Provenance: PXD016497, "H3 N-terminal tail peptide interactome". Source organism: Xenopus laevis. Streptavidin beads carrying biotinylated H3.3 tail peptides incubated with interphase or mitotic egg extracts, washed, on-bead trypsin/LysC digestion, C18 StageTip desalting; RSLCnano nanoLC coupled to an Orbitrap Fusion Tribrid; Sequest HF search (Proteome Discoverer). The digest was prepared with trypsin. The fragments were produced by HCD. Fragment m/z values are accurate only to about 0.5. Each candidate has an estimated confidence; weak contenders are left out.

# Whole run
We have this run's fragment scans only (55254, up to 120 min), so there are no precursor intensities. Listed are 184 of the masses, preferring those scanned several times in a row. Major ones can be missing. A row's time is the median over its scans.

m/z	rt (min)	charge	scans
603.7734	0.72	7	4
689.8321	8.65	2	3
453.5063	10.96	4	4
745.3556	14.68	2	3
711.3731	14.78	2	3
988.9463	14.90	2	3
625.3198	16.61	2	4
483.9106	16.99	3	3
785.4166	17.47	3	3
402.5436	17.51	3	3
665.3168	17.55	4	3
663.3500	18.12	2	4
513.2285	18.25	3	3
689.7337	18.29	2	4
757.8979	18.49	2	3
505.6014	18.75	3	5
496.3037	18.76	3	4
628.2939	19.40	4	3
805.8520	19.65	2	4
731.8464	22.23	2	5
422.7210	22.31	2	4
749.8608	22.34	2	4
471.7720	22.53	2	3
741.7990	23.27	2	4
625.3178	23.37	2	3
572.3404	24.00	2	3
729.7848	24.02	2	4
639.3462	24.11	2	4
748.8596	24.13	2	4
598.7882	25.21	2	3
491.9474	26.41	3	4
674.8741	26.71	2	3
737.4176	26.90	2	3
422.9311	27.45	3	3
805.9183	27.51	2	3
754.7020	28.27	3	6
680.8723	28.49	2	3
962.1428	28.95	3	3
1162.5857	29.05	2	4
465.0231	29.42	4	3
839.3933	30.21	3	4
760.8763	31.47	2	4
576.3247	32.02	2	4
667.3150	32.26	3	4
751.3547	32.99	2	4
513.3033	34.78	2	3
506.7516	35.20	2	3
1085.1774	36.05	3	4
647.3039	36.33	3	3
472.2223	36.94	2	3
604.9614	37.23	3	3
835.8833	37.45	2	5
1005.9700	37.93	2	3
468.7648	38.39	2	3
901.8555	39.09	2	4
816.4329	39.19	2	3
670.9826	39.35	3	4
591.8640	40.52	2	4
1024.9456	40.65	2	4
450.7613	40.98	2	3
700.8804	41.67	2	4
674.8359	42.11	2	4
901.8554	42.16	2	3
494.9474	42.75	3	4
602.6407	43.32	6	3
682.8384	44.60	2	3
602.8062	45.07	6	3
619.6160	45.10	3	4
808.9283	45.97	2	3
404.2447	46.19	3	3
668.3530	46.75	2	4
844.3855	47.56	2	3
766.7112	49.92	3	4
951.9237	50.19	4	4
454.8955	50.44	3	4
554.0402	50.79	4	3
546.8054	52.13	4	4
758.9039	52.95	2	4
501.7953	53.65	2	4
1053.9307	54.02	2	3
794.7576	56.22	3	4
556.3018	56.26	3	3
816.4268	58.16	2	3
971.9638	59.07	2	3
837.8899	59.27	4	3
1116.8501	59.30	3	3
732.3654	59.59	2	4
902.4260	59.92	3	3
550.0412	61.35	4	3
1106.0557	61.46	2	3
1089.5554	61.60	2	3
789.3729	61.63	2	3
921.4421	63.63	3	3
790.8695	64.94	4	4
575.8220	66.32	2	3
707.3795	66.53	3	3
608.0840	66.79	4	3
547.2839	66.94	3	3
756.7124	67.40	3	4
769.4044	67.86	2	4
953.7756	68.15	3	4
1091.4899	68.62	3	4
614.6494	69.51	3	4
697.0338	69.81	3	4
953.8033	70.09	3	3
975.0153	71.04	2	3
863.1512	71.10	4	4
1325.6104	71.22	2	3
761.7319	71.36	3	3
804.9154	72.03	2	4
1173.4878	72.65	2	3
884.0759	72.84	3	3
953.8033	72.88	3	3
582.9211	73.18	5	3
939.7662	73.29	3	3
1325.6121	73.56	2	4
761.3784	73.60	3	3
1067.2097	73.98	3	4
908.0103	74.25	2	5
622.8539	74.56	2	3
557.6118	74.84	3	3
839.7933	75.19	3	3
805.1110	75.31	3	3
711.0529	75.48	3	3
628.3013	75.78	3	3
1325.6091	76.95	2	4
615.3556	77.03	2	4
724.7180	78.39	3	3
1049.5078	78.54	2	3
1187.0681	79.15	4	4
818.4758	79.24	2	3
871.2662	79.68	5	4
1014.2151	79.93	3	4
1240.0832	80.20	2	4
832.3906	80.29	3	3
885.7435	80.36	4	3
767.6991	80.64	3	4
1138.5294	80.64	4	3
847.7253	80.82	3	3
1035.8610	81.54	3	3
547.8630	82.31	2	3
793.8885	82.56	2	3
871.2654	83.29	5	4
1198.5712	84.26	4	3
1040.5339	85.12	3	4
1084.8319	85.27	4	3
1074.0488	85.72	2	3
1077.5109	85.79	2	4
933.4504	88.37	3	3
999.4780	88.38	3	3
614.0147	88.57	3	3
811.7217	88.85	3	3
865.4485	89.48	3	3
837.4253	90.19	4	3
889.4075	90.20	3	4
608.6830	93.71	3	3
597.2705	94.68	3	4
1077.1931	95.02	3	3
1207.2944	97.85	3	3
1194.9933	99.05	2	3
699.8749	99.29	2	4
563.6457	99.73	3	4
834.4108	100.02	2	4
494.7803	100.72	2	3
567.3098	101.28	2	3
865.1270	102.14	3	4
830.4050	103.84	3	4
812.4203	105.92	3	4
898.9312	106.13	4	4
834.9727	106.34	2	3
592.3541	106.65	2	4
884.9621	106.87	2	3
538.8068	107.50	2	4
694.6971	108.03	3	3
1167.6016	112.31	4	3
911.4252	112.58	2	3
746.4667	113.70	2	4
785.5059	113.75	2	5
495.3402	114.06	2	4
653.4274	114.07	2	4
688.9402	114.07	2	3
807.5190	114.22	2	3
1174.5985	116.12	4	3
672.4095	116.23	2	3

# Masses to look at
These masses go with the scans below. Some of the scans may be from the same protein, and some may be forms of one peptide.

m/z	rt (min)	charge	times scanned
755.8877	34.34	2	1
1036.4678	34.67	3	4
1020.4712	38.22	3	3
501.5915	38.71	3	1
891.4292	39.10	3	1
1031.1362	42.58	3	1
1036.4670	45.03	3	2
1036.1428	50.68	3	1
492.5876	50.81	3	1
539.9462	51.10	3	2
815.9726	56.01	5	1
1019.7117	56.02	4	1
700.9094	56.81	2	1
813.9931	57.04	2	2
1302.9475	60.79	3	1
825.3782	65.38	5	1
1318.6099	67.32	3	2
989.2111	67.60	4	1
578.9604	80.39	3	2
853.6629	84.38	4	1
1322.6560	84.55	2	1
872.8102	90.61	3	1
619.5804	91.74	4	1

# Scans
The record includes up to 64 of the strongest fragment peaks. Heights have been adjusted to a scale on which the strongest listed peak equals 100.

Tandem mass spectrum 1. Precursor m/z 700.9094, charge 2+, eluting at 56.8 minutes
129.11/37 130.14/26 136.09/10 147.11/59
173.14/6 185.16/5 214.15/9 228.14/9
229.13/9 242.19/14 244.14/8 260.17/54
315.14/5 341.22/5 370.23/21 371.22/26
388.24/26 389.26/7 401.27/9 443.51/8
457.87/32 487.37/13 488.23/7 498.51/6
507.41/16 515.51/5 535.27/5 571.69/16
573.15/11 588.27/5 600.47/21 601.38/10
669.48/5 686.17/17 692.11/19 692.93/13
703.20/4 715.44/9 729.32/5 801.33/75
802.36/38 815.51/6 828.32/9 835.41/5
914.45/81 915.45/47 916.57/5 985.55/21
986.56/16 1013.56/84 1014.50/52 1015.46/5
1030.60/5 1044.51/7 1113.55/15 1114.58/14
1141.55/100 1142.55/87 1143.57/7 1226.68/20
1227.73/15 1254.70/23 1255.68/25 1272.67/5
Best candidate: VTRSEIDLVQIK
Posterior probability: 99%
Protein: Annexin (anxa7.L, Q6DCF9)
Fragment ions: 129.11 -> y1-H2O, 147.11 -> y1, 173.14 -> a2, 242.19 -> y2-H2O, 260.17 -> y2, 370.23 -> y3-H2O, 371.22 -> y3-NH3, 388.24 -> y3, 389.26 -> y3 isotope, 401.27 -> b7++, 457.87 -> b8++, 487.37 -> y4, 507.41 -> b9++, 573.15 -> b5, 600.47 -> y5, 601.38 -> y5 isotope, 669.48 -> b6-NH3, 692.11 -> precursor-H2O++, 715.44 -> y6, 801.33 -> b7, 802.36 -> b7 isotope, 914.45 -> b8, 915.45 -> b8 isotope, 985.55 -> a9, 1013.56 -> b9, 1014.50 -> b9 isotope, 1044.51 -> y9, 1141.55 -> b10, 1142.55 -> b10 isotope, 1226.68 -> a11, 1254.70 -> b11

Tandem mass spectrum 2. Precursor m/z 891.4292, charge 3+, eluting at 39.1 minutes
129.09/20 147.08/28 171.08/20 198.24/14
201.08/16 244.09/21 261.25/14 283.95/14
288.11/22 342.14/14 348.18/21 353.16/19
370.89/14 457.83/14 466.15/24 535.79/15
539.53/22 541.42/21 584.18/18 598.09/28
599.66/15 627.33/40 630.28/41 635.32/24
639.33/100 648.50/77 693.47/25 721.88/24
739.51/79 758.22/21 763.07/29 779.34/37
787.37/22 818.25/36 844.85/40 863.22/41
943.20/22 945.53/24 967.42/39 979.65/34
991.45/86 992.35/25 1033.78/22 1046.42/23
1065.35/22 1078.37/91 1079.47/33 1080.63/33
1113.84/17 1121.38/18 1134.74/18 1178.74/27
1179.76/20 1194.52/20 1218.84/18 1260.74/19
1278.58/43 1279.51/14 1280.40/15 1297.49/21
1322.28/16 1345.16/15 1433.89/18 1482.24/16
Best candidate: TNHIGHSGYLNTVTVSPDGSLCASGGK
Posterior probability: 99%
Protein: Small ribosomal subunit protein RACK1 (rack1.L, Q8AVP6)
Fragment ions: 129.09 -> y1-H2O, 147.08 -> y1, 244.09 -> y3-NH3, 261.25 -> y3, 348.18 -> y4, 353.16 -> b3, 466.15 -> b4, 598.09 -> b11++, 635.32 -> y7, 648.50 -> b12++, 739.51 -> b14-H2O++ or y16++, 779.34 -> y9, 787.37 -> b8-NH3, 967.42 -> b9, 991.45 -> y11, 992.35 -> y11 isotope, 1078.37 -> y12, 1079.47 -> y12 isotope, 1194.52 -> b11, 1278.58 -> y14, 1279.51 -> y14 isotope

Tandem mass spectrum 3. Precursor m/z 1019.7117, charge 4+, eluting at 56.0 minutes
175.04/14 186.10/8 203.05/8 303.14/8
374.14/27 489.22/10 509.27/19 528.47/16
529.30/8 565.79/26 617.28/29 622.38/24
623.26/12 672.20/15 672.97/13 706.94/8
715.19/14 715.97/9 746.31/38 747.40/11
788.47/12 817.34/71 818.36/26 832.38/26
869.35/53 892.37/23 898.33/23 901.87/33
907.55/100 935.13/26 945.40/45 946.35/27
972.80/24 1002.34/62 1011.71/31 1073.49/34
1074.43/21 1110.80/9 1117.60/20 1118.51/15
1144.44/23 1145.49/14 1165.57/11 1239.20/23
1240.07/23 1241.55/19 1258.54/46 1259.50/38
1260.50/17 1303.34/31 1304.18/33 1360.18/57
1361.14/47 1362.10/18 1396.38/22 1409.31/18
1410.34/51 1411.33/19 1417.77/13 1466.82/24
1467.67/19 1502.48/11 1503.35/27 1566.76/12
Best candidate: SDTSGHFERLLVSMCQGNRDENQNVNAQQAEQDAQR
Posterior probability: 99%
Protein: Annexin (anxa7.L, Q6DCF9)
Fragment ions: 175.04 -> y1, 203.05 -> b2, 303.14 -> y2, 374.14 -> y3, 489.22 -> y4, 509.27 -> b9++, 565.79 -> b10++, 617.28 -> y5, 622.38 -> b11++, 715.19 -> b13++ or b7-NH3, 746.31 -> y6, 747.40 -> y6 isotope, 788.47 -> b21+++, 817.34 -> y7, 818.36 -> y7 isotope, 832.38 -> b15++, 869.35 -> b23+++, 945.40 -> y8, 946.35 -> y8 isotope, 1073.49 -> y9, 1074.43 -> y9 isotope, 1117.60 -> b20++, 1144.44 -> y10, 1145.49 -> y10 isotope, 1239.20 -> b22++, 1241.55 -> y11-NH3, 1258.54 -> y11, 1259.50 -> y11 isotope, 1303.34 -> b23++, 1360.18 -> b24++, 1466.82 -> b26++, 1502.48 -> b27++

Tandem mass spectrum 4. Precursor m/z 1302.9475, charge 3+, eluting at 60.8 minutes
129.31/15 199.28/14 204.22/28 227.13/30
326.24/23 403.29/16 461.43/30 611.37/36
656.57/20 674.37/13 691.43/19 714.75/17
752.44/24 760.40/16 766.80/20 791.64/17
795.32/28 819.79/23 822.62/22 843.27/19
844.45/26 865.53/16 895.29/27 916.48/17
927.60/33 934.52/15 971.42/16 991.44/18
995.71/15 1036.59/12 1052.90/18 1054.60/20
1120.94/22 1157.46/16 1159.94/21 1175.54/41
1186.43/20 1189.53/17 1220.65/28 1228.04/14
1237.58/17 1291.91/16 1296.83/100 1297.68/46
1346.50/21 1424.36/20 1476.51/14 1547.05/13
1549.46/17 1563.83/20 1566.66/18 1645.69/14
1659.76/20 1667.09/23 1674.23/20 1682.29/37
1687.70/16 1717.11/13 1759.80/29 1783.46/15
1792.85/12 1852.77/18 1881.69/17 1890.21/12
Best candidate: LLVSMCQGNRDENQNVNAQQAEQDAQRLYQAGEGK isolated at M+1
Posterior probability: 35%
Other contenders: LLVSMCQGNRDENQ(deam)NVNAQQAEQDAQRLYQAGEGK [10%]; LLVSMCQGNRDENQNVNAQQAEQ(deam)DAQRLYQAGEGK [5%]; LLVSMCQGN(deam)RDENQNVNAQQAEQDAQRLYQAGEGK [5%]
Protein: Annexin (anxa7.L, Q6DCF9), if the peptide is right
Fragment ions (top candidate): 199.28 -> a2, 204.22 -> y2, 227.13 -> b2, 326.24 -> b3, 461.43 -> y5, 752.44 -> y7, 865.53 -> y8, 1052.90 -> y19++, 1157.46 -> b21++, 1159.94 -> y21++, 1189.53 -> a11, 1220.65 -> y11, 1296.83 -> precursor-H2O+++, 1346.50 -> b12, 1566.66 -> y28++, 1659.76 -> b29++

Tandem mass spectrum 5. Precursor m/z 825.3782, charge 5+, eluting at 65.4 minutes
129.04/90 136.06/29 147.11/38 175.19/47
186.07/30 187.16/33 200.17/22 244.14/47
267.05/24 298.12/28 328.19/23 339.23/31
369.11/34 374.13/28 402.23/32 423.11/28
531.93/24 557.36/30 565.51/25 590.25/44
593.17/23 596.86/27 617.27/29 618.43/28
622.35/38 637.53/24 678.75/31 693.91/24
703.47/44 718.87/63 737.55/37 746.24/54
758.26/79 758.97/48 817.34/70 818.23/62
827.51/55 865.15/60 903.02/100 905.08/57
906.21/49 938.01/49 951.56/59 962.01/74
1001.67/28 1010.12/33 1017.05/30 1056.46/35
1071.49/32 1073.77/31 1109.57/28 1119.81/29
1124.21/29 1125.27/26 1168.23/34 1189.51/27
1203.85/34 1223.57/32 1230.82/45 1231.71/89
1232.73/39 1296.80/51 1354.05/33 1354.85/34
Best candidate: SDTSGHFERLLISMCQGNRDESQNVNMQQAEQDAQR
Posterior probability: 90%
Protein: a variant or close relative of Annexin (anxa7.L, Q6DCF9)
Fragment ions: 175.19 -> y1, 374.13 -> y3, 617.27 -> y5, 622.35 -> b11++, 678.75 -> b12++, 746.24 -> y6, 817.34 -> y7, 903.02 -> b24+++, 1073.77 -> y18++ or y9, 1189.51 -> b21++, 1223.57 -> y21++, 1296.80 -> b23++, 1354.05 -> b24++

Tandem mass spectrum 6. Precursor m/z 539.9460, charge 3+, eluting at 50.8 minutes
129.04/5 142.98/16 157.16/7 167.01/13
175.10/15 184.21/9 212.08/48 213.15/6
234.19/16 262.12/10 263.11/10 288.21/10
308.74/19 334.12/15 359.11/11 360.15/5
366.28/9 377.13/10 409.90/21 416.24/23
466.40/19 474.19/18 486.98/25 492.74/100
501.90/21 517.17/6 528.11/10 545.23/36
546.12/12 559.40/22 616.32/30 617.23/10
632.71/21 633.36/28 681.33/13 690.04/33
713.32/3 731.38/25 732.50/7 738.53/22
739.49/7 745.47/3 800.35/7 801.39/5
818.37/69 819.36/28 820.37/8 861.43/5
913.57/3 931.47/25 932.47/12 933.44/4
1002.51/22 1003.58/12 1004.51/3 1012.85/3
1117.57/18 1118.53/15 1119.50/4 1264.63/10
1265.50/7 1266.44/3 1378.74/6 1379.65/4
Best candidate: AAPNFDALSDAEKLR
Posterior probability: 99%
Protein: Annexin (anxa7.L, Q6DCF9)
Fragment ions: 142.98 -> b2, 157.16 -> y1-H2O, 175.10 -> y1, 212.08 -> a3, 288.21 -> y2, 308.74 -> y5++ or b6++, 366.28 -> y6++, 409.90 -> y7++, 416.24 -> y3, 466.40 -> y8++, 501.90 -> y9++ or b10++, 545.23 -> y4, 546.12 -> y4 isotope, 559.40 -> y10++, 616.32 -> y5, 617.23 -> y5 isotope, 632.71 -> y11++, 681.33 -> y12-NH3++ or y12-H2O++, 690.04 -> y12++, 731.38 -> y6, 732.50 -> y6 isotope, 738.53 -> y13++, 800.35 -> b8, 818.37 -> y7, 819.36 -> y7 isotope, 931.47 -> y8, 932.47 -> y8 isotope, 1002.51 -> y9, 1003.58 -> y9 isotope, 1117.57 -> y10, 1118.53 -> y10 isotope, 1264.63 -> y11, 1265.50 -> y11 isotope, 1378.74 -> y12, 1379.65 -> y12 isotope

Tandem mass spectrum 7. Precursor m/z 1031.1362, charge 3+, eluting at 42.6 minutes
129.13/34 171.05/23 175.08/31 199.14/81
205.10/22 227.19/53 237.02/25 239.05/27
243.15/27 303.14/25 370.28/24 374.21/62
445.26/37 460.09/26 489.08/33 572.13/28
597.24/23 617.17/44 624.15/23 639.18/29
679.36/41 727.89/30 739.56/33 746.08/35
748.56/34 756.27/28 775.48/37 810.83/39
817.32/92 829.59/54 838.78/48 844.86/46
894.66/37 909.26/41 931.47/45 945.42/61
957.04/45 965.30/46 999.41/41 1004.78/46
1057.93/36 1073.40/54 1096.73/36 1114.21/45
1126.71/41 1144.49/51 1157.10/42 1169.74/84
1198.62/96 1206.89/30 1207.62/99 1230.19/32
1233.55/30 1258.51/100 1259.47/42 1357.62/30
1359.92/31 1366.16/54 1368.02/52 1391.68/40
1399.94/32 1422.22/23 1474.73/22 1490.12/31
Best candidate: unidentified

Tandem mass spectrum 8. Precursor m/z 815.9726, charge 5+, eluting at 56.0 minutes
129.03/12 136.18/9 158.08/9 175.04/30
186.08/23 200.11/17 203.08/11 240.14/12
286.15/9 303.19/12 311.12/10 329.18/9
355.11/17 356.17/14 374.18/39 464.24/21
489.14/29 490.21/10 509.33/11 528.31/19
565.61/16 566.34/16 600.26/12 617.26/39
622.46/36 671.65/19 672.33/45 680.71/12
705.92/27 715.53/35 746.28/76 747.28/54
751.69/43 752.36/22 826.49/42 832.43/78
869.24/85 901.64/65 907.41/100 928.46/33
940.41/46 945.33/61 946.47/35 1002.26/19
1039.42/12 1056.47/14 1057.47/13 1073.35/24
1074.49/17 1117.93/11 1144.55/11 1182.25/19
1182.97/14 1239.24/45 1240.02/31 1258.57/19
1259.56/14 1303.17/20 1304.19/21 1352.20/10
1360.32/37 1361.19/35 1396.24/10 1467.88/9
Same neutral mass as scan 3, at another charge and at about the same time. Recurring here: scan 3's y2, y3, y4, y5, y6, y8, y9 and y10.
Best candidate: SDTSGHFERLLVSMCQGNRDENQNVNAQQAEQDAQR
Posterior probability: 99%
Protein: Annexin (anxa7.L, Q6DCF9)
Fragment ions: 175.04 -> y1, 203.08 -> b2, 286.15 -> y2-NH3 or b3-H2O, 303.19 -> y2, 374.18 -> y3, 489.14 -> y4, 490.21 -> y4 isotope, 509.33 -> b9++, 565.61 -> b10++, 600.26 -> y5-NH3, 617.26 -> y5, 622.46 -> b11++, 672.33 -> b12++, 715.53 -> b13++, 746.28 -> y6, 826.49 -> b22+++, 832.43 -> b15++, 869.24 -> b23+++, 940.41 -> b25+++, 945.33 -> y8, 946.47 -> y8 isotope, 1056.47 -> y9-NH3, 1073.35 -> y9, 1074.49 -> y9 isotope, 1117.93 -> b20++, 1144.55 -> y10, 1182.25 -> b21++, 1239.24 -> b22++, 1258.57 -> y11 or y22++, 1303.17 -> b23++, 1360.32 -> b24++

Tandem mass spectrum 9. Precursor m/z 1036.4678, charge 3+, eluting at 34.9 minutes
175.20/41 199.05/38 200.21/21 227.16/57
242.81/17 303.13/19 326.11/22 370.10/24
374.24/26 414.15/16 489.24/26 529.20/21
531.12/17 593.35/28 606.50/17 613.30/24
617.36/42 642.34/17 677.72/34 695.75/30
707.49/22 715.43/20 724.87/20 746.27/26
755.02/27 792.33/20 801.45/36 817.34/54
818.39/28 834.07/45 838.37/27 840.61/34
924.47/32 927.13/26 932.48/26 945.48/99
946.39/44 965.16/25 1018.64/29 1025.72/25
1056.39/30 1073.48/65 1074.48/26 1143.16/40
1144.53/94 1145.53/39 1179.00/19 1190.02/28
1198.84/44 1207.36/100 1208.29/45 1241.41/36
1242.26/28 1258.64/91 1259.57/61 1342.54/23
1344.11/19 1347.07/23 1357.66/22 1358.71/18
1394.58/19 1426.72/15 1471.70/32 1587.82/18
Against scan 3, the neutral mass is about 968.44 Da lighter. Shared peaks include that scan's y4, y5, y6, y7, y8, y9, y10 and y11. Shifted by that mass, divided by the ion's charge: scan 3's b22++ to 755.02 (b13++ here).
Best candidate: LLVSMC(triox)QGNRDENQNVNAQQAEQDAQR
Posterior probability: 85%
Protein: Annexin (anxa7.L, Q6DCF9)
Fragment ions: 175.20 -> y1, 227.16 -> b2, 303.13 -> y2, 374.24 -> y3, 489.24 -> y4, 617.36 -> y5, 746.27 -> y6, 755.02 -> b13++, 817.34 -> y7, 818.39 -> y7 isotope, 945.48 -> y8, 946.39 -> y8 isotope, 1073.48 -> y9, 1074.48 -> y9 isotope, 1143.16 -> y20++, 1144.53 -> y10, 1145.53 -> y10 isotope, 1207.36 -> y21++, 1258.64 -> y11, 1259.57 -> y11 isotope, 1357.66 -> y12, 1358.71 -> y12 isotope, 1394.58 -> b12, 1471.70 -> y13

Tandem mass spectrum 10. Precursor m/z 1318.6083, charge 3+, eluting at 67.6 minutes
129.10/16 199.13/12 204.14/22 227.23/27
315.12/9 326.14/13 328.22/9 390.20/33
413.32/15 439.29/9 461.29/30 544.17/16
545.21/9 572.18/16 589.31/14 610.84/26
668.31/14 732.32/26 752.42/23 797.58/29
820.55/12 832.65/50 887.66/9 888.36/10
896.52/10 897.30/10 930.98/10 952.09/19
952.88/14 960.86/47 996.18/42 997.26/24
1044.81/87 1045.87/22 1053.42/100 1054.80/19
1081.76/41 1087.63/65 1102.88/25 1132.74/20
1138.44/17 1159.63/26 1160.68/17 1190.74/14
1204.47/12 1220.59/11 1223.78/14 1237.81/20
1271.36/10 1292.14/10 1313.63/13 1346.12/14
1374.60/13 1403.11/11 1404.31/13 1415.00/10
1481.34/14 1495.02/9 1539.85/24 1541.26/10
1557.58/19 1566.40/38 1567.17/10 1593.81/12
Compared with scan 9, this peptide measures about 846.42 Da heavier. Shared peaks include that scan's b2. Shifted by that mass, divided by the ion's charge: that scan's y3 to 1220.59 (y11 here), y20++ to 1566.40 (y28++ here).
Best candidate: LLVSMC(triox)QGNRDENQNVNAQQAEQDAQRLYQAGEGK
Posterior probability: 85%
Protein: Annexin (anxa7.L, Q6DCF9)
Fragment ions: 129.10 -> y1-H2O, 199.13 -> a2, 204.14 -> y2, 227.23 -> b2, 315.12 -> y3-H2O, 326.14 -> b3, 390.20 -> y4, 413.32 -> b4, 461.29 -> y5, 589.31 -> y6, 610.84 -> y11++, 752.42 -> y7, 832.65 -> y15++, 896.52 -> y16++, 960.86 -> y17++, 996.18 -> y18++, 1044.81 -> y28+++, 1053.42 -> y19++, 1087.63 -> y29+++, 1102.88 -> y20++, 1159.63 -> y21++, 1220.59 -> y11, 1223.78 -> y22++, 1403.11 -> b25++ or y25++, 1566.40 -> y28++

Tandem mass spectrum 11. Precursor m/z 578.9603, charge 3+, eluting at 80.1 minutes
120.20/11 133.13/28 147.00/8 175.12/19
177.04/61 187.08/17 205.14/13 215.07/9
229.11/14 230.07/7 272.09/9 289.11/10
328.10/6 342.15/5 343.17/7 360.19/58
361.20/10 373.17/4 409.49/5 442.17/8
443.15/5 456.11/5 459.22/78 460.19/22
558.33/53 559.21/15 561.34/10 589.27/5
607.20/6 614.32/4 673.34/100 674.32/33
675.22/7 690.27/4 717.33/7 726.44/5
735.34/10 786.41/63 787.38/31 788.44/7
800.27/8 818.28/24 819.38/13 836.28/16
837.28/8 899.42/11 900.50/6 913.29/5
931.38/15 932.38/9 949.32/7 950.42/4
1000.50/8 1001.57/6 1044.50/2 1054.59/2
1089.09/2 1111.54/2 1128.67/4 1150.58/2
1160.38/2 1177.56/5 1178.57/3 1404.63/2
Best candidate: GFGTDEQTIIDVVANR
Posterior probability: 99%
Protein: Annexin (anxa7.L, Q6DCF9)
Fragment ions: 120.20 -> F immonium, 175.12 -> y1, 177.04 -> a2, 187.08 -> b2-H2O, 205.14 -> b2, 272.09 -> y2-NH3, 289.11 -> y2, 342.15 -> y3-H2O, 343.17 -> y3-NH3, 360.19 -> y3, 361.20 -> y3 isotope, 442.17 -> y4-NH3, 459.22 -> y4, 558.33 -> y5, 559.21 -> y5 isotope, 607.20 -> b6, 673.34 -> y6, 674.32 -> y6 isotope, 717.33 -> b7-H2O, 735.34 -> b7, 786.41 -> y7, 787.38 -> y7 isotope, 818.28 -> b8-H2O, 819.38 -> b8-H2O isotope, 836.28 -> b8, 837.28 -> b8 isotope, 899.42 -> y8, 900.50 -> y8 isotope, 931.38 -> b9-H2O, 932.38 -> b9-H2O isotope, 949.32 -> b9, 950.42 -> b9 isotope, 1000.50 -> y9, 1044.50 -> b10-H2O, 1128.67 -> y10, 1177.56 -> b11, 1178.57 -> b11 isotope

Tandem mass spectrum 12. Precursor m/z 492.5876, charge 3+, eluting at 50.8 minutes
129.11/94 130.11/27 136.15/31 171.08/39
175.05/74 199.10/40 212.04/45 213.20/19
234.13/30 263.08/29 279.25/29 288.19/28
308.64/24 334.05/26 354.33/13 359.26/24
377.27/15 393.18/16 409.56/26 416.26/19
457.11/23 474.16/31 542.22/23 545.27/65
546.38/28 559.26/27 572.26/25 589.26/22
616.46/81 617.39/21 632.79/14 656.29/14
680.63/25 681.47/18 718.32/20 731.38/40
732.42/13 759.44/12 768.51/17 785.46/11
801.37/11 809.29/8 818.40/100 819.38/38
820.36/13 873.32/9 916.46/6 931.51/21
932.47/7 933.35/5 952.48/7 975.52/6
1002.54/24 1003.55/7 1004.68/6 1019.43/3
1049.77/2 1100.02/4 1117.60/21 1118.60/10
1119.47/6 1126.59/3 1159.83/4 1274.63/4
Relative to scan 6, the neutral mass is about 142.08 Da lighter. Recurring here: that scan's y6, y7, y7++, y8, y9, y10, y10++ and y11++.
Best candidate: PNFDALSDAEKLR
Posterior probability: 99%
Protein: Annexin (anxa7.L, Q6DCF9)
Fragment ions: 175.05 -> y1, 212.04 -> b2, 288.19 -> y2, 308.64 -> y5++, 359.26 -> b3, 409.56 -> y7++, 416.26 -> y3, 457.11 -> b4-NH3 or b9-H2O++, 474.16 -> b4, 545.27 -> y4, 546.38 -> y4 isotope, 559.26 -> y10++, 616.46 -> y5, 617.39 -> y5 isotope, 632.79 -> y11++, 731.38 -> y6, 732.42 -> y6 isotope, 801.37 -> y7-NH3, 818.40 -> y7, 819.38 -> y7 isotope, 931.51 -> y8, 932.47 -> y8 isotope, 1002.54 -> y9, 1003.55 -> y9 isotope, 1117.60 -> y10, 1118.60 -> y10 isotope

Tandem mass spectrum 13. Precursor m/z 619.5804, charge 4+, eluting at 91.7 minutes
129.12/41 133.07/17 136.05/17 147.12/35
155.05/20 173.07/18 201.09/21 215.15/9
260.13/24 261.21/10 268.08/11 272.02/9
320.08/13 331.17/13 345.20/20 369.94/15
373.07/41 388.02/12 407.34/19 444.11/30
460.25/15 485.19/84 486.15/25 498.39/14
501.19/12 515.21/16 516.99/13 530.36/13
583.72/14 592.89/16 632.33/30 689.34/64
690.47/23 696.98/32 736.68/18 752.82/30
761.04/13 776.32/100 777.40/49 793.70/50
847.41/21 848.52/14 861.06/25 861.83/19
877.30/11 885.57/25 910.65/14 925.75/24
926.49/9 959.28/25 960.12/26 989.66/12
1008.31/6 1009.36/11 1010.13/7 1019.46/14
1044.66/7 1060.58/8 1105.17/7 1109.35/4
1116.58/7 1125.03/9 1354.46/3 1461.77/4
Best candidate: PGITEKESELSERIEAFVAELK
Posterior probability: 99%
Protein: Translation initiation factor eIF2B subunit beta (eif2b2.L, A0A1L8F992)
Fragment ions: 129.12 -> y1-H2O, 147.12 -> y1, 155.05 -> b2, 260.13 -> y2, 268.08 -> b3, 460.25 -> y4, 498.39 -> b5, 689.34 -> y6-NH3, 690.47 -> y6-NH3 isotope, 752.82 -> y13++, 776.32 -> b14-H2O++, 793.70 -> y21+++, 861.06 -> y15++, 885.57 -> b16++, 925.75 -> y16++, 959.28 -> b17++, 989.66 -> y17++, 1008.31 -> b18++, 1019.46 -> y9

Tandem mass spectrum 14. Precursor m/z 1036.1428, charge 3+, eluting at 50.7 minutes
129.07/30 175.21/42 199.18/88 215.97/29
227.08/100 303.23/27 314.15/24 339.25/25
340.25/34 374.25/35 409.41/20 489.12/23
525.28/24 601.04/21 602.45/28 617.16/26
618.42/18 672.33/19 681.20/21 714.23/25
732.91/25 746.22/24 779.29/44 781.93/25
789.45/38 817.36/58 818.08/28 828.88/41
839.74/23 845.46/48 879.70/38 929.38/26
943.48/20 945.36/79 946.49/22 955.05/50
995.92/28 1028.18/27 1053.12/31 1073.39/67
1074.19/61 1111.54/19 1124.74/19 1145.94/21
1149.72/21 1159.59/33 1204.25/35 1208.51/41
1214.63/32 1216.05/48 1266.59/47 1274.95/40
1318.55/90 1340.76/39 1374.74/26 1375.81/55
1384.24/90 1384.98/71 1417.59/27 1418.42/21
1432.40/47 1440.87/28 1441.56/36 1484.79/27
Relative to scan 5, this peptide measures about 1016.45 Da lighter. The peaks in common include scan 5's y1, y3, y5, y6 and y7. Shifted by that mass, divided by the ion's charge: scan 5's b21++ to 681.20 (b12++ here), b24++ to 845.46 (b15++ here).
Best candidate: LLISMCQGNRDESQNVNMQQAEQDAQR
Posterior probability: 99%
Protein: a variant or close relative of Annexin (anxa7.L, Q6DCF9)
Fragment ions: 175.21 -> y1, 199.18 -> a2, 227.08 -> b2, 303.23 -> y2, 340.25 -> b3, 374.25 -> y3, 409.41 -> y7++ or b4-H2O, 489.12 -> y4, 617.16 -> y5, 681.20 -> b12++, 746.22 -> y6, 789.45 -> b7, 817.36 -> y7, 845.46 -> b15++, 929.38 -> y16-H2O++, 945.36 -> y8, 946.49 -> y8 isotope, 995.92 -> y17++, 1073.39 -> y9, 1145.94 -> b20++, 1159.59 -> y20++, 1204.25 -> y10, 1274.95 -> y22++, 1318.55 -> y11, 1340.76 -> y23++, 1384.24 -> y24++, 1417.59 -> y12, 1418.42 -> y12 isotope, 1440.87 -> y25++

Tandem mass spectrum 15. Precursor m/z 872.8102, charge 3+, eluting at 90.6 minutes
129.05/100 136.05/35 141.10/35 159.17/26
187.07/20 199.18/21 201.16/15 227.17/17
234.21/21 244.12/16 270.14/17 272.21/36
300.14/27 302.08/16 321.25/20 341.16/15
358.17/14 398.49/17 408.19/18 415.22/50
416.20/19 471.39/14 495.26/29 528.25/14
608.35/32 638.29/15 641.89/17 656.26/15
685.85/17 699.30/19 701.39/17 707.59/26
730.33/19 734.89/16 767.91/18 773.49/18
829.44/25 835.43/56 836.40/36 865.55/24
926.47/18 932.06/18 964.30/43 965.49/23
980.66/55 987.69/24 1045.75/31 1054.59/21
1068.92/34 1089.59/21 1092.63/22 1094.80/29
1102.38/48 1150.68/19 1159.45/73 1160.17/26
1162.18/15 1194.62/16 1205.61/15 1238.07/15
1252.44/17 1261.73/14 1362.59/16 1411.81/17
Best candidate: IWDLEGKIIVDELKQEVISSSSK
Posterior probability: 99%
Protein: Small ribosomal subunit protein RACK1 (rack1.L, Q8AVP6)
Fragment ions: 129.05 -> y1-H2O, 159.17 -> W immonium, 234.21 -> y2, 272.21 -> a2, 300.14 -> b2, 321.25 -> y3, 408.19 -> y4, 415.22 -> b3, 416.20 -> b3 isotope, 495.26 -> y5, 528.25 -> b4, 608.35 -> y6, 641.89 -> b11++, 707.59 -> y7, 734.89 -> y20+++, 773.49 -> y21+++, 835.43 -> y22+++, 964.30 -> y9, 965.49 -> y9 isotope, 980.66 -> y18++, 1092.63 -> y10, 1159.45 -> y21++, 1205.61 -> y11, 1252.44 -> y22++, 1411.81 -> b12

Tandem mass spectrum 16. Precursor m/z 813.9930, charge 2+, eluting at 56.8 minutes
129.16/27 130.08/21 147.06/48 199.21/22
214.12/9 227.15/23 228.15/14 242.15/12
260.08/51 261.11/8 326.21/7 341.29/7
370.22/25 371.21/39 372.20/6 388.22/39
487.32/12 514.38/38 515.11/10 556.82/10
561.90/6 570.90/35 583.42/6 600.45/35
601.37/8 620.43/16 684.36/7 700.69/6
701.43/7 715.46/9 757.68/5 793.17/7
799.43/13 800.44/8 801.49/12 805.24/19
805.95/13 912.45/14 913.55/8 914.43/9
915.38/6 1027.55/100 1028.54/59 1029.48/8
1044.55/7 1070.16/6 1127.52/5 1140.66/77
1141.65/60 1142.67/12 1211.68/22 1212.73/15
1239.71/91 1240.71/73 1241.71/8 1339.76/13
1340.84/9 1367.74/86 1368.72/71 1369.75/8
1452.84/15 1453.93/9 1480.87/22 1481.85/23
Relative to scan 1, the neutral mass is about 226.17 Da heavier. Recurring here: that scan's y1, y2, y3, y4, y5, y6 and y9. Shifted by that mass, divided by the ion's charge: that scan's b5 to 799.43 (b7 here), b7 to 1027.55 (b9 here), b7++ to 514.38 (b9++ here), b8 to 1140.66 (b10 here), b8++ to 570.90 (b10++ here).
Best candidate: IIVTRSEIDLVQIK
Posterior probability: 99%
Protein: Annexin (anxa7.L, Q6DCF9)
Fragment ions: 129.16 -> y1-H2O, 147.06 -> y1, 199.21 -> a2, 227.15 -> b2, 242.15 -> y2-H2O, 260.08 -> y2, 326.21 -> b3, 370.22 -> y3-H2O, 371.21 -> y3-NH3, 372.20 -> y3-NH3 isotope, 388.22 -> y3, 487.32 -> y4, 514.38 -> b9++, 561.90 -> b10-H2O++, 570.90 -> b10++, 600.45 -> y5, 601.37 -> y5 isotope, 620.43 -> b11++, 684.36 -> b12++, 715.46 -> y6, 757.68 -> y13++, 799.43 -> b7, 800.44 -> b7 isotope, 805.24 -> precursor-H2O++, 805.95 -> precursor-NH3++, 912.45 -> b8, 913.55 -> b8 isotope, 1027.55 -> b9, 1028.54 -> b9 isotope, 1044.55 -> y9, 1140.66 -> b10, 1141.65 -> b10 isotope, 1211.68 -> a11, 1239.71 -> b11, 1240.71 -> b11 isotope, 1339.76 -> a12, 1367.74 -> b12, 1368.72 -> b12 isotope, 1452.84 -> a13, 1480.87 -> b13, 1481.85 -> b13 isotope

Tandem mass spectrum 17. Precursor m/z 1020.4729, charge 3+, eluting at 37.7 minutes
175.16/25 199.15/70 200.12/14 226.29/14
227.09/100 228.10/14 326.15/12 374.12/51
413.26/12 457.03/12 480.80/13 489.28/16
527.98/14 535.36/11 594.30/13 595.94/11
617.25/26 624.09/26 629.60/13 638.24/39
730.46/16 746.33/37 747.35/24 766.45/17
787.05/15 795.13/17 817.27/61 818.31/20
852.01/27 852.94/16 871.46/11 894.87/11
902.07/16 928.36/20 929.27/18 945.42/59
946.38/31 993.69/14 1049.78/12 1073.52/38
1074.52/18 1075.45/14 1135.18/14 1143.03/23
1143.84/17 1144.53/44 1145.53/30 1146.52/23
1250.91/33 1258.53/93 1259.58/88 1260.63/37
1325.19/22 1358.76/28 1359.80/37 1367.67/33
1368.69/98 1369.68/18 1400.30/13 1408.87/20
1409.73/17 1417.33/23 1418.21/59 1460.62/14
Against scan 9, this peptide measures about 47.98 Da lighter. Recurring here: that scan's y5, y6, y7, y8, y9, y10, y11 and y20++.
Best candidate: LLVSMCQGNRDENQNVNAQQAEQDAQR
Posterior probability: 99%
Protein: Annexin (anxa7.L, Q6DCF9)
Fragment ions: 175.16 -> y1, 199.15 -> a2, 227.09 -> b2, 326.15 -> b3, 374.12 -> y3, 413.26 -> b4, 489.28 -> y4, 617.25 -> y5, 746.33 -> y6, 795.13 -> b14++, 817.27 -> y7, 818.31 -> y7 isotope, 852.01 -> b15++, 928.36 -> b9-H2O or y8-NH3, 945.42 -> y8, 1073.52 -> y9, 1143.03 -> y20++, 1144.53 -> y10, 1145.53 -> y10 isotope, 1258.53 -> y11, 1259.58 -> y11 isotope, 1358.76 -> y24-H2O++, 1367.67 -> y24++, 1417.33 -> y25++, 1460.62 -> b13

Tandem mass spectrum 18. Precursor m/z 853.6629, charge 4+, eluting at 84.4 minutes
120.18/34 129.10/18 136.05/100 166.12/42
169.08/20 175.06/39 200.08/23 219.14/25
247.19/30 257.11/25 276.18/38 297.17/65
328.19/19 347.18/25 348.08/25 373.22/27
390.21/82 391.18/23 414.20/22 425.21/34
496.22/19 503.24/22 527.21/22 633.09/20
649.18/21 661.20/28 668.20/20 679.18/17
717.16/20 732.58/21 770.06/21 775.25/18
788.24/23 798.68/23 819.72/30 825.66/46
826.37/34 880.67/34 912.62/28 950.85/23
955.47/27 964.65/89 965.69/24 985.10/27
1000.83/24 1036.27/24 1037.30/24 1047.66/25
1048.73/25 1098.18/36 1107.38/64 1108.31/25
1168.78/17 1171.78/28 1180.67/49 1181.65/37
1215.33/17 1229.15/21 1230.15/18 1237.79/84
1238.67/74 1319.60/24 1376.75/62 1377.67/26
Best candidate: EFHLEYDKLEERPQLPSTFNYNPAQQAF
Posterior probability: 90%
Protein: CCR4-NOT transcription complex subunit 2 (LOC443622, Q6GPN8)
Fragment ions: 120.18 -> F immonium, 136.05 -> Y immonium, 166.12 -> y1, 219.14 -> y2-H2O, 347.18 -> y3-H2O, 414.20 -> b3, 527.21 -> b4, 661.20 -> y6, 775.25 -> y7, 825.66 -> b20+++, 955.47 -> b15-H2O++, 964.65 -> b15++, 1047.66 -> b17-H2O++, 1098.18 -> b18-H2O++, 1107.38 -> b18++, 1171.78 -> b19-H2O++, 1180.67 -> b19++, 1237.79 -> b20++, 1319.60 -> b21++

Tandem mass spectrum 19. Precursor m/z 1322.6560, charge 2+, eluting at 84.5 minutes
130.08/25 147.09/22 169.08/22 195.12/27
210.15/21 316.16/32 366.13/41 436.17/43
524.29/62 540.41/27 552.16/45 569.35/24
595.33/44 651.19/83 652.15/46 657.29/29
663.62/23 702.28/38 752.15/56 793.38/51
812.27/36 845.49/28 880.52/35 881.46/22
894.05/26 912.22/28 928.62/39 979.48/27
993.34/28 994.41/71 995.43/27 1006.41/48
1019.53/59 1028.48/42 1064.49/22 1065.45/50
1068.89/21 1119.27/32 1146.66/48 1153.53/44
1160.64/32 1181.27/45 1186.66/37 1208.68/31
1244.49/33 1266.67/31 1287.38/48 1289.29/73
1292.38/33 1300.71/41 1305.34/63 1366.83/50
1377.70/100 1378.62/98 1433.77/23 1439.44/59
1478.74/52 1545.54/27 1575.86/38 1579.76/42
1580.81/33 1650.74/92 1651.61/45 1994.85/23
Best candidate: GHNGWVTQIATTPQFPDMILSSSR isolated at M+1
Posterior probability: 99%
Protein: Small ribosomal subunit protein RACK1 (rack1.L, Q8AVP6)
Fragment ions: 195.12 -> b2, 366.13 -> b4, 436.17 -> y4, 552.16 -> b5, 651.19 -> b6, 652.15 -> b6 isotope, 752.15 -> b7, 793.38 -> y7, 993.34 -> b9, 1064.49 -> b10, 1266.67 -> b12, 1377.70 -> y12, 1378.62 -> y12 isotope, 1478.74 -> y13, 1579.76 -> y14, 1580.81 -> y14 isotope, 1650.74 -> y15, 1651.61 -> y15 isotope

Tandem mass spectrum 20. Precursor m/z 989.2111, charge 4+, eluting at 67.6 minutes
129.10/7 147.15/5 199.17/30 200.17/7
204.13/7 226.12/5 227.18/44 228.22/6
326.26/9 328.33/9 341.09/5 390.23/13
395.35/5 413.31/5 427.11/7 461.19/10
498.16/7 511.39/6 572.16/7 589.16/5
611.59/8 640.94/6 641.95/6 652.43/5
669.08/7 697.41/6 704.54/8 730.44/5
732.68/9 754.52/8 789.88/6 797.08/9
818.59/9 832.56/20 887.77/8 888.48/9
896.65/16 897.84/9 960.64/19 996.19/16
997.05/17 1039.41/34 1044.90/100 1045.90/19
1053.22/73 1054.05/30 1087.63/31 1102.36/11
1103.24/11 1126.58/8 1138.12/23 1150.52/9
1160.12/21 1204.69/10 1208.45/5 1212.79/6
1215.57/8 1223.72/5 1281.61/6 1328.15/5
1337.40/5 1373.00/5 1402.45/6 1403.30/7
Best candidate: LLISMCQGNRDESQNVNMQQAEQDAQ(deam)RLYQAGEGK
Posterior probability: 35%
Other contenders: LLISMCQGN(deam)RDESQNVNMQQAEQDAQRLYQAGEGK [20%]; LLISMCQ(deam)GNRDESQNVNMQQAEQDAQRLYQAGEGK [10%]
Protein: a variant or close relative of Annexin (anxa7.L, Q6DCF9), if the peptide is right
Fragment ions (top candidate): 129.10 -> y1-H2O, 147.15 -> y1, 199.17 -> a2, 204.13 -> y2, 227.18 -> b2, 390.23 -> y4, 461.19 -> y5, 511.39 -> y9++, 589.16 -> y6, 611.59 -> y11++, 669.08 -> y12++, 960.64 -> b9 or y17++, 1150.52 -> y10, 1204.69 -> y11-NH3

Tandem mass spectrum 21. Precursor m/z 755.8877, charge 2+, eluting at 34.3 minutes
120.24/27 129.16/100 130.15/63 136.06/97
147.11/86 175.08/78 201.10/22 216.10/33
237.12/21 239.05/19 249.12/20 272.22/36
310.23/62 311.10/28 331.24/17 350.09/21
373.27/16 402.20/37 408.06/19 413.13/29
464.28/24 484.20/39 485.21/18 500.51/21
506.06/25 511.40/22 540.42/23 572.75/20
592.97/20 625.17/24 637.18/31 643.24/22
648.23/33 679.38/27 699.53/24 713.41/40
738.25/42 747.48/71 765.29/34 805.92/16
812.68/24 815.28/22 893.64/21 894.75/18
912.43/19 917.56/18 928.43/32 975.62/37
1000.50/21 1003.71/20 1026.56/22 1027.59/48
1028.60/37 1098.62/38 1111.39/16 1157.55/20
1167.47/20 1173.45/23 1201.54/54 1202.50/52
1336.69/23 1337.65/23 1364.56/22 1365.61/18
Best candidate: TNSEIRNIVACYK
Posterior probability: 99%
Protein: Annexin (anxa7.L, Q6DCF9)
Fragment ions: 129.16 -> y1-H2O, 136.06 -> Y immonium, 147.11 -> y1, 216.10 -> b2, 310.23 -> y2, 413.13 -> y3, 484.20 -> y4, 540.42 -> y9++, 648.23 -> y11++, 679.38 -> y6-NH3, 815.28 -> b7, 928.43 -> b8, 1027.59 -> b9, 1028.60 -> b9 isotope, 1098.62 -> b10, 1201.54 -> b11, 1202.50 -> b11 isotope, 1336.69 -> a12, 1364.56 -> b12, 1365.61 -> b12 isotope

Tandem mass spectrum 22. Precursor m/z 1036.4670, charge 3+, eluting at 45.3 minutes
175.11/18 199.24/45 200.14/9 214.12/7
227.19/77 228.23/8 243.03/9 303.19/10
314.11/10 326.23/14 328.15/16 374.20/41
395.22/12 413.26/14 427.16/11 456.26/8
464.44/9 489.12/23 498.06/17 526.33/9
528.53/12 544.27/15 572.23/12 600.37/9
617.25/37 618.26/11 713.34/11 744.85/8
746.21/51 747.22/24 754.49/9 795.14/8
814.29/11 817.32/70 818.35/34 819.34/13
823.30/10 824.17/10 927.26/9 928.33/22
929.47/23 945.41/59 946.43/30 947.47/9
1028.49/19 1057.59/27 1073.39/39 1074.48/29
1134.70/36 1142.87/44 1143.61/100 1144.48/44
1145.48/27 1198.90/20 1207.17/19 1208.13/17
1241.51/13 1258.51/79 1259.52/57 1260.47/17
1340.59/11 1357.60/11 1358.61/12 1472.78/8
Relative to scan 14, the neutral mass is about 0.97 Da heavier. Shared peaks include scan 14's y2, y3, y4, y5, y6, y7, y8 and y9.
Best candidate: LLISMCQGNR(cit)DESQNVNMQQAEQDAQR
Posterior probability: 65%
Other contenders: LLISMCQGNRDESQN(deam)VNMQQAEQDAQR [5%]
Protein: a variant or close relative of Annexin (anxa7.L, Q6DCF9), if the peptide is right
Fragment ions (top candidate): 175.11 -> y1, 199.24 -> a2, 214.12 -> b4++, 227.19 -> b2, 303.19 -> y2, 374.20 -> y3, 395.22 -> b7++, 427.16 -> b4, 489.12 -> y4, 617.25 -> y5, 618.26 -> y5 isotope, 746.21 -> y6, 747.22 -> y6 isotope, 817.32 -> y7, 818.35 -> y7 isotope, 928.33 -> y8-NH3, 929.47 -> y16-H2O++, 945.41 -> y8, 946.43 -> y8 isotope, 1073.39 -> y9, 1358.61 -> b24-H2O++

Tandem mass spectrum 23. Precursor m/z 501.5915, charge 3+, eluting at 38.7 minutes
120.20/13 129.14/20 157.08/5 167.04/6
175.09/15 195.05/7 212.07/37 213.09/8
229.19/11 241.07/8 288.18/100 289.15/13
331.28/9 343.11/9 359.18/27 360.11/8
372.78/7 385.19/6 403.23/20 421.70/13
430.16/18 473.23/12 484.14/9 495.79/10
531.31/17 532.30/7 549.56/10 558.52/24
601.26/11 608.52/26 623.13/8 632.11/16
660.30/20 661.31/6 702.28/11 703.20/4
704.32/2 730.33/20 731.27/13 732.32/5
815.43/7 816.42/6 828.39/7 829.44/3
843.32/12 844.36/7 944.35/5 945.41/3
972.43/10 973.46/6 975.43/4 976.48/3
Best candidate: (pyro)-QEFGREIEKDIR
Posterior probability: 99%
Protein: Annexin (anxa7.L, Q6DCF9)
Fragment ions: 120.20 -> F immonium, 157.08 -> y1-H2O, 175.09 -> y1, 241.07 -> b2, 288.18 -> y2, 385.19 -> y3-H2O, 403.23 -> y3, 495.79 -> precursor-H2O+++, 531.31 -> y4, 532.30 -> y4 isotope, 558.52 -> y9++, 601.26 -> b5, 608.52 -> b10++, 632.11 -> y10++, 660.30 -> y5, 661.31 -> y5 isotope, 730.33 -> b6, 843.32 -> b7, 844.36 -> b7 isotope, 972.43 -> b8, 973.46 -> b8 isotope

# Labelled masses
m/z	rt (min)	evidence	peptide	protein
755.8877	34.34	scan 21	TNSEIRNIVACYK	anxa7.L
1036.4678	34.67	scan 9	LLVSMC(triox)QGNRDENQNVNAQQAEQDAQR	anxa7.L
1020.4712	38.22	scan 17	LLVSMCQGNRDENQNVNAQQAEQDAQR	anxa7.L
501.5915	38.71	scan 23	(pyro)-QEFGREIEKDIR	anxa7.L
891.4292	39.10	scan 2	TNHIGHSGYLNTVTVSPDGSLCASGGK	rack1.L
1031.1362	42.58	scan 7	unlabelled	-
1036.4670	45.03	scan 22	LLISMCQGNR(cit)DESQNVNMQQAEQDAQR (uncertain)	a variant or close relative of anxa7.L, if the peptide is right
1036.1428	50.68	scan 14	LLISMCQGNRDESQNVNMQQAEQDAQR	a variant or close relative of anxa7.L
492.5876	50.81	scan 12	PNFDALSDAEKLR	anxa7.L
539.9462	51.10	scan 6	AAPNFDALSDAEKLR	anxa7.L
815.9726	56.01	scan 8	SDTSGHFERLLVSMCQGNRDENQNVNAQQAEQDAQR	anxa7.L
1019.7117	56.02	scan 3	SDTSGHFERLLVSMCQGNRDENQNVNAQQAEQDAQR	anxa7.L
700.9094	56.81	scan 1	VTRSEIDLVQIK	anxa7.L
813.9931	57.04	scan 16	IIVTRSEIDLVQIK	anxa7.L
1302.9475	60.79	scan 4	LLVSMCQGNRDENQNVNAQQAEQDAQRLYQAGEGK isolated at M+1 (only a guess)	anxa7.L, if the peptide is right
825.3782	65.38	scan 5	SDTSGHFERLLISMCQGNRDESQNVNMQQAEQDAQR	a variant or close relative of anxa7.L
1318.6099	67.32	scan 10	LLVSMC(triox)QGNRDENQNVNAQQAEQDAQRLYQAGEGK	anxa7.L
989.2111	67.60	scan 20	LLISMCQGNRDESQNVNMQQAEQDAQ(deam)RLYQAGEGK (only a guess)	a variant or close relative of anxa7.L, if the peptide is right
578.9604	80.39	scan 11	GFGTDEQTIIDVVANR	anxa7.L
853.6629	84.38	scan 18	EFHLEYDKLEERPQLPSTFNYNPAQQAF	CCR4-NOT transcription complex subunit 2 (Q6GPN8)
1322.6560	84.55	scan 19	GHNGWVTQIATTPQFPDMILSSSR isolated at M+1	rack1.L
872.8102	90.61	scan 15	IWDLEGKIIVDELKQEVISSSSK	rack1.L
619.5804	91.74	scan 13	PGITEKESELSERIEAFVAELK	eif2b2.L

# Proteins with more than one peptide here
- Scans 1, 3, 5, 6, 8, 9, 10, 11, 12, 14, 16, 17, 21 and 23: 12 peptides of Annexin (anxa7.L, Q6DCF9) or of its close relatives. Scans 4, 20 and 22 may belong here too.
- Scans 2, 15 and 19: 3 peptides of Small ribosomal subunit protein RACK1 (rack1.L, Q8AVP6). These scans cover residues 13-36, 186-212 and 258-280 of its 317 residues.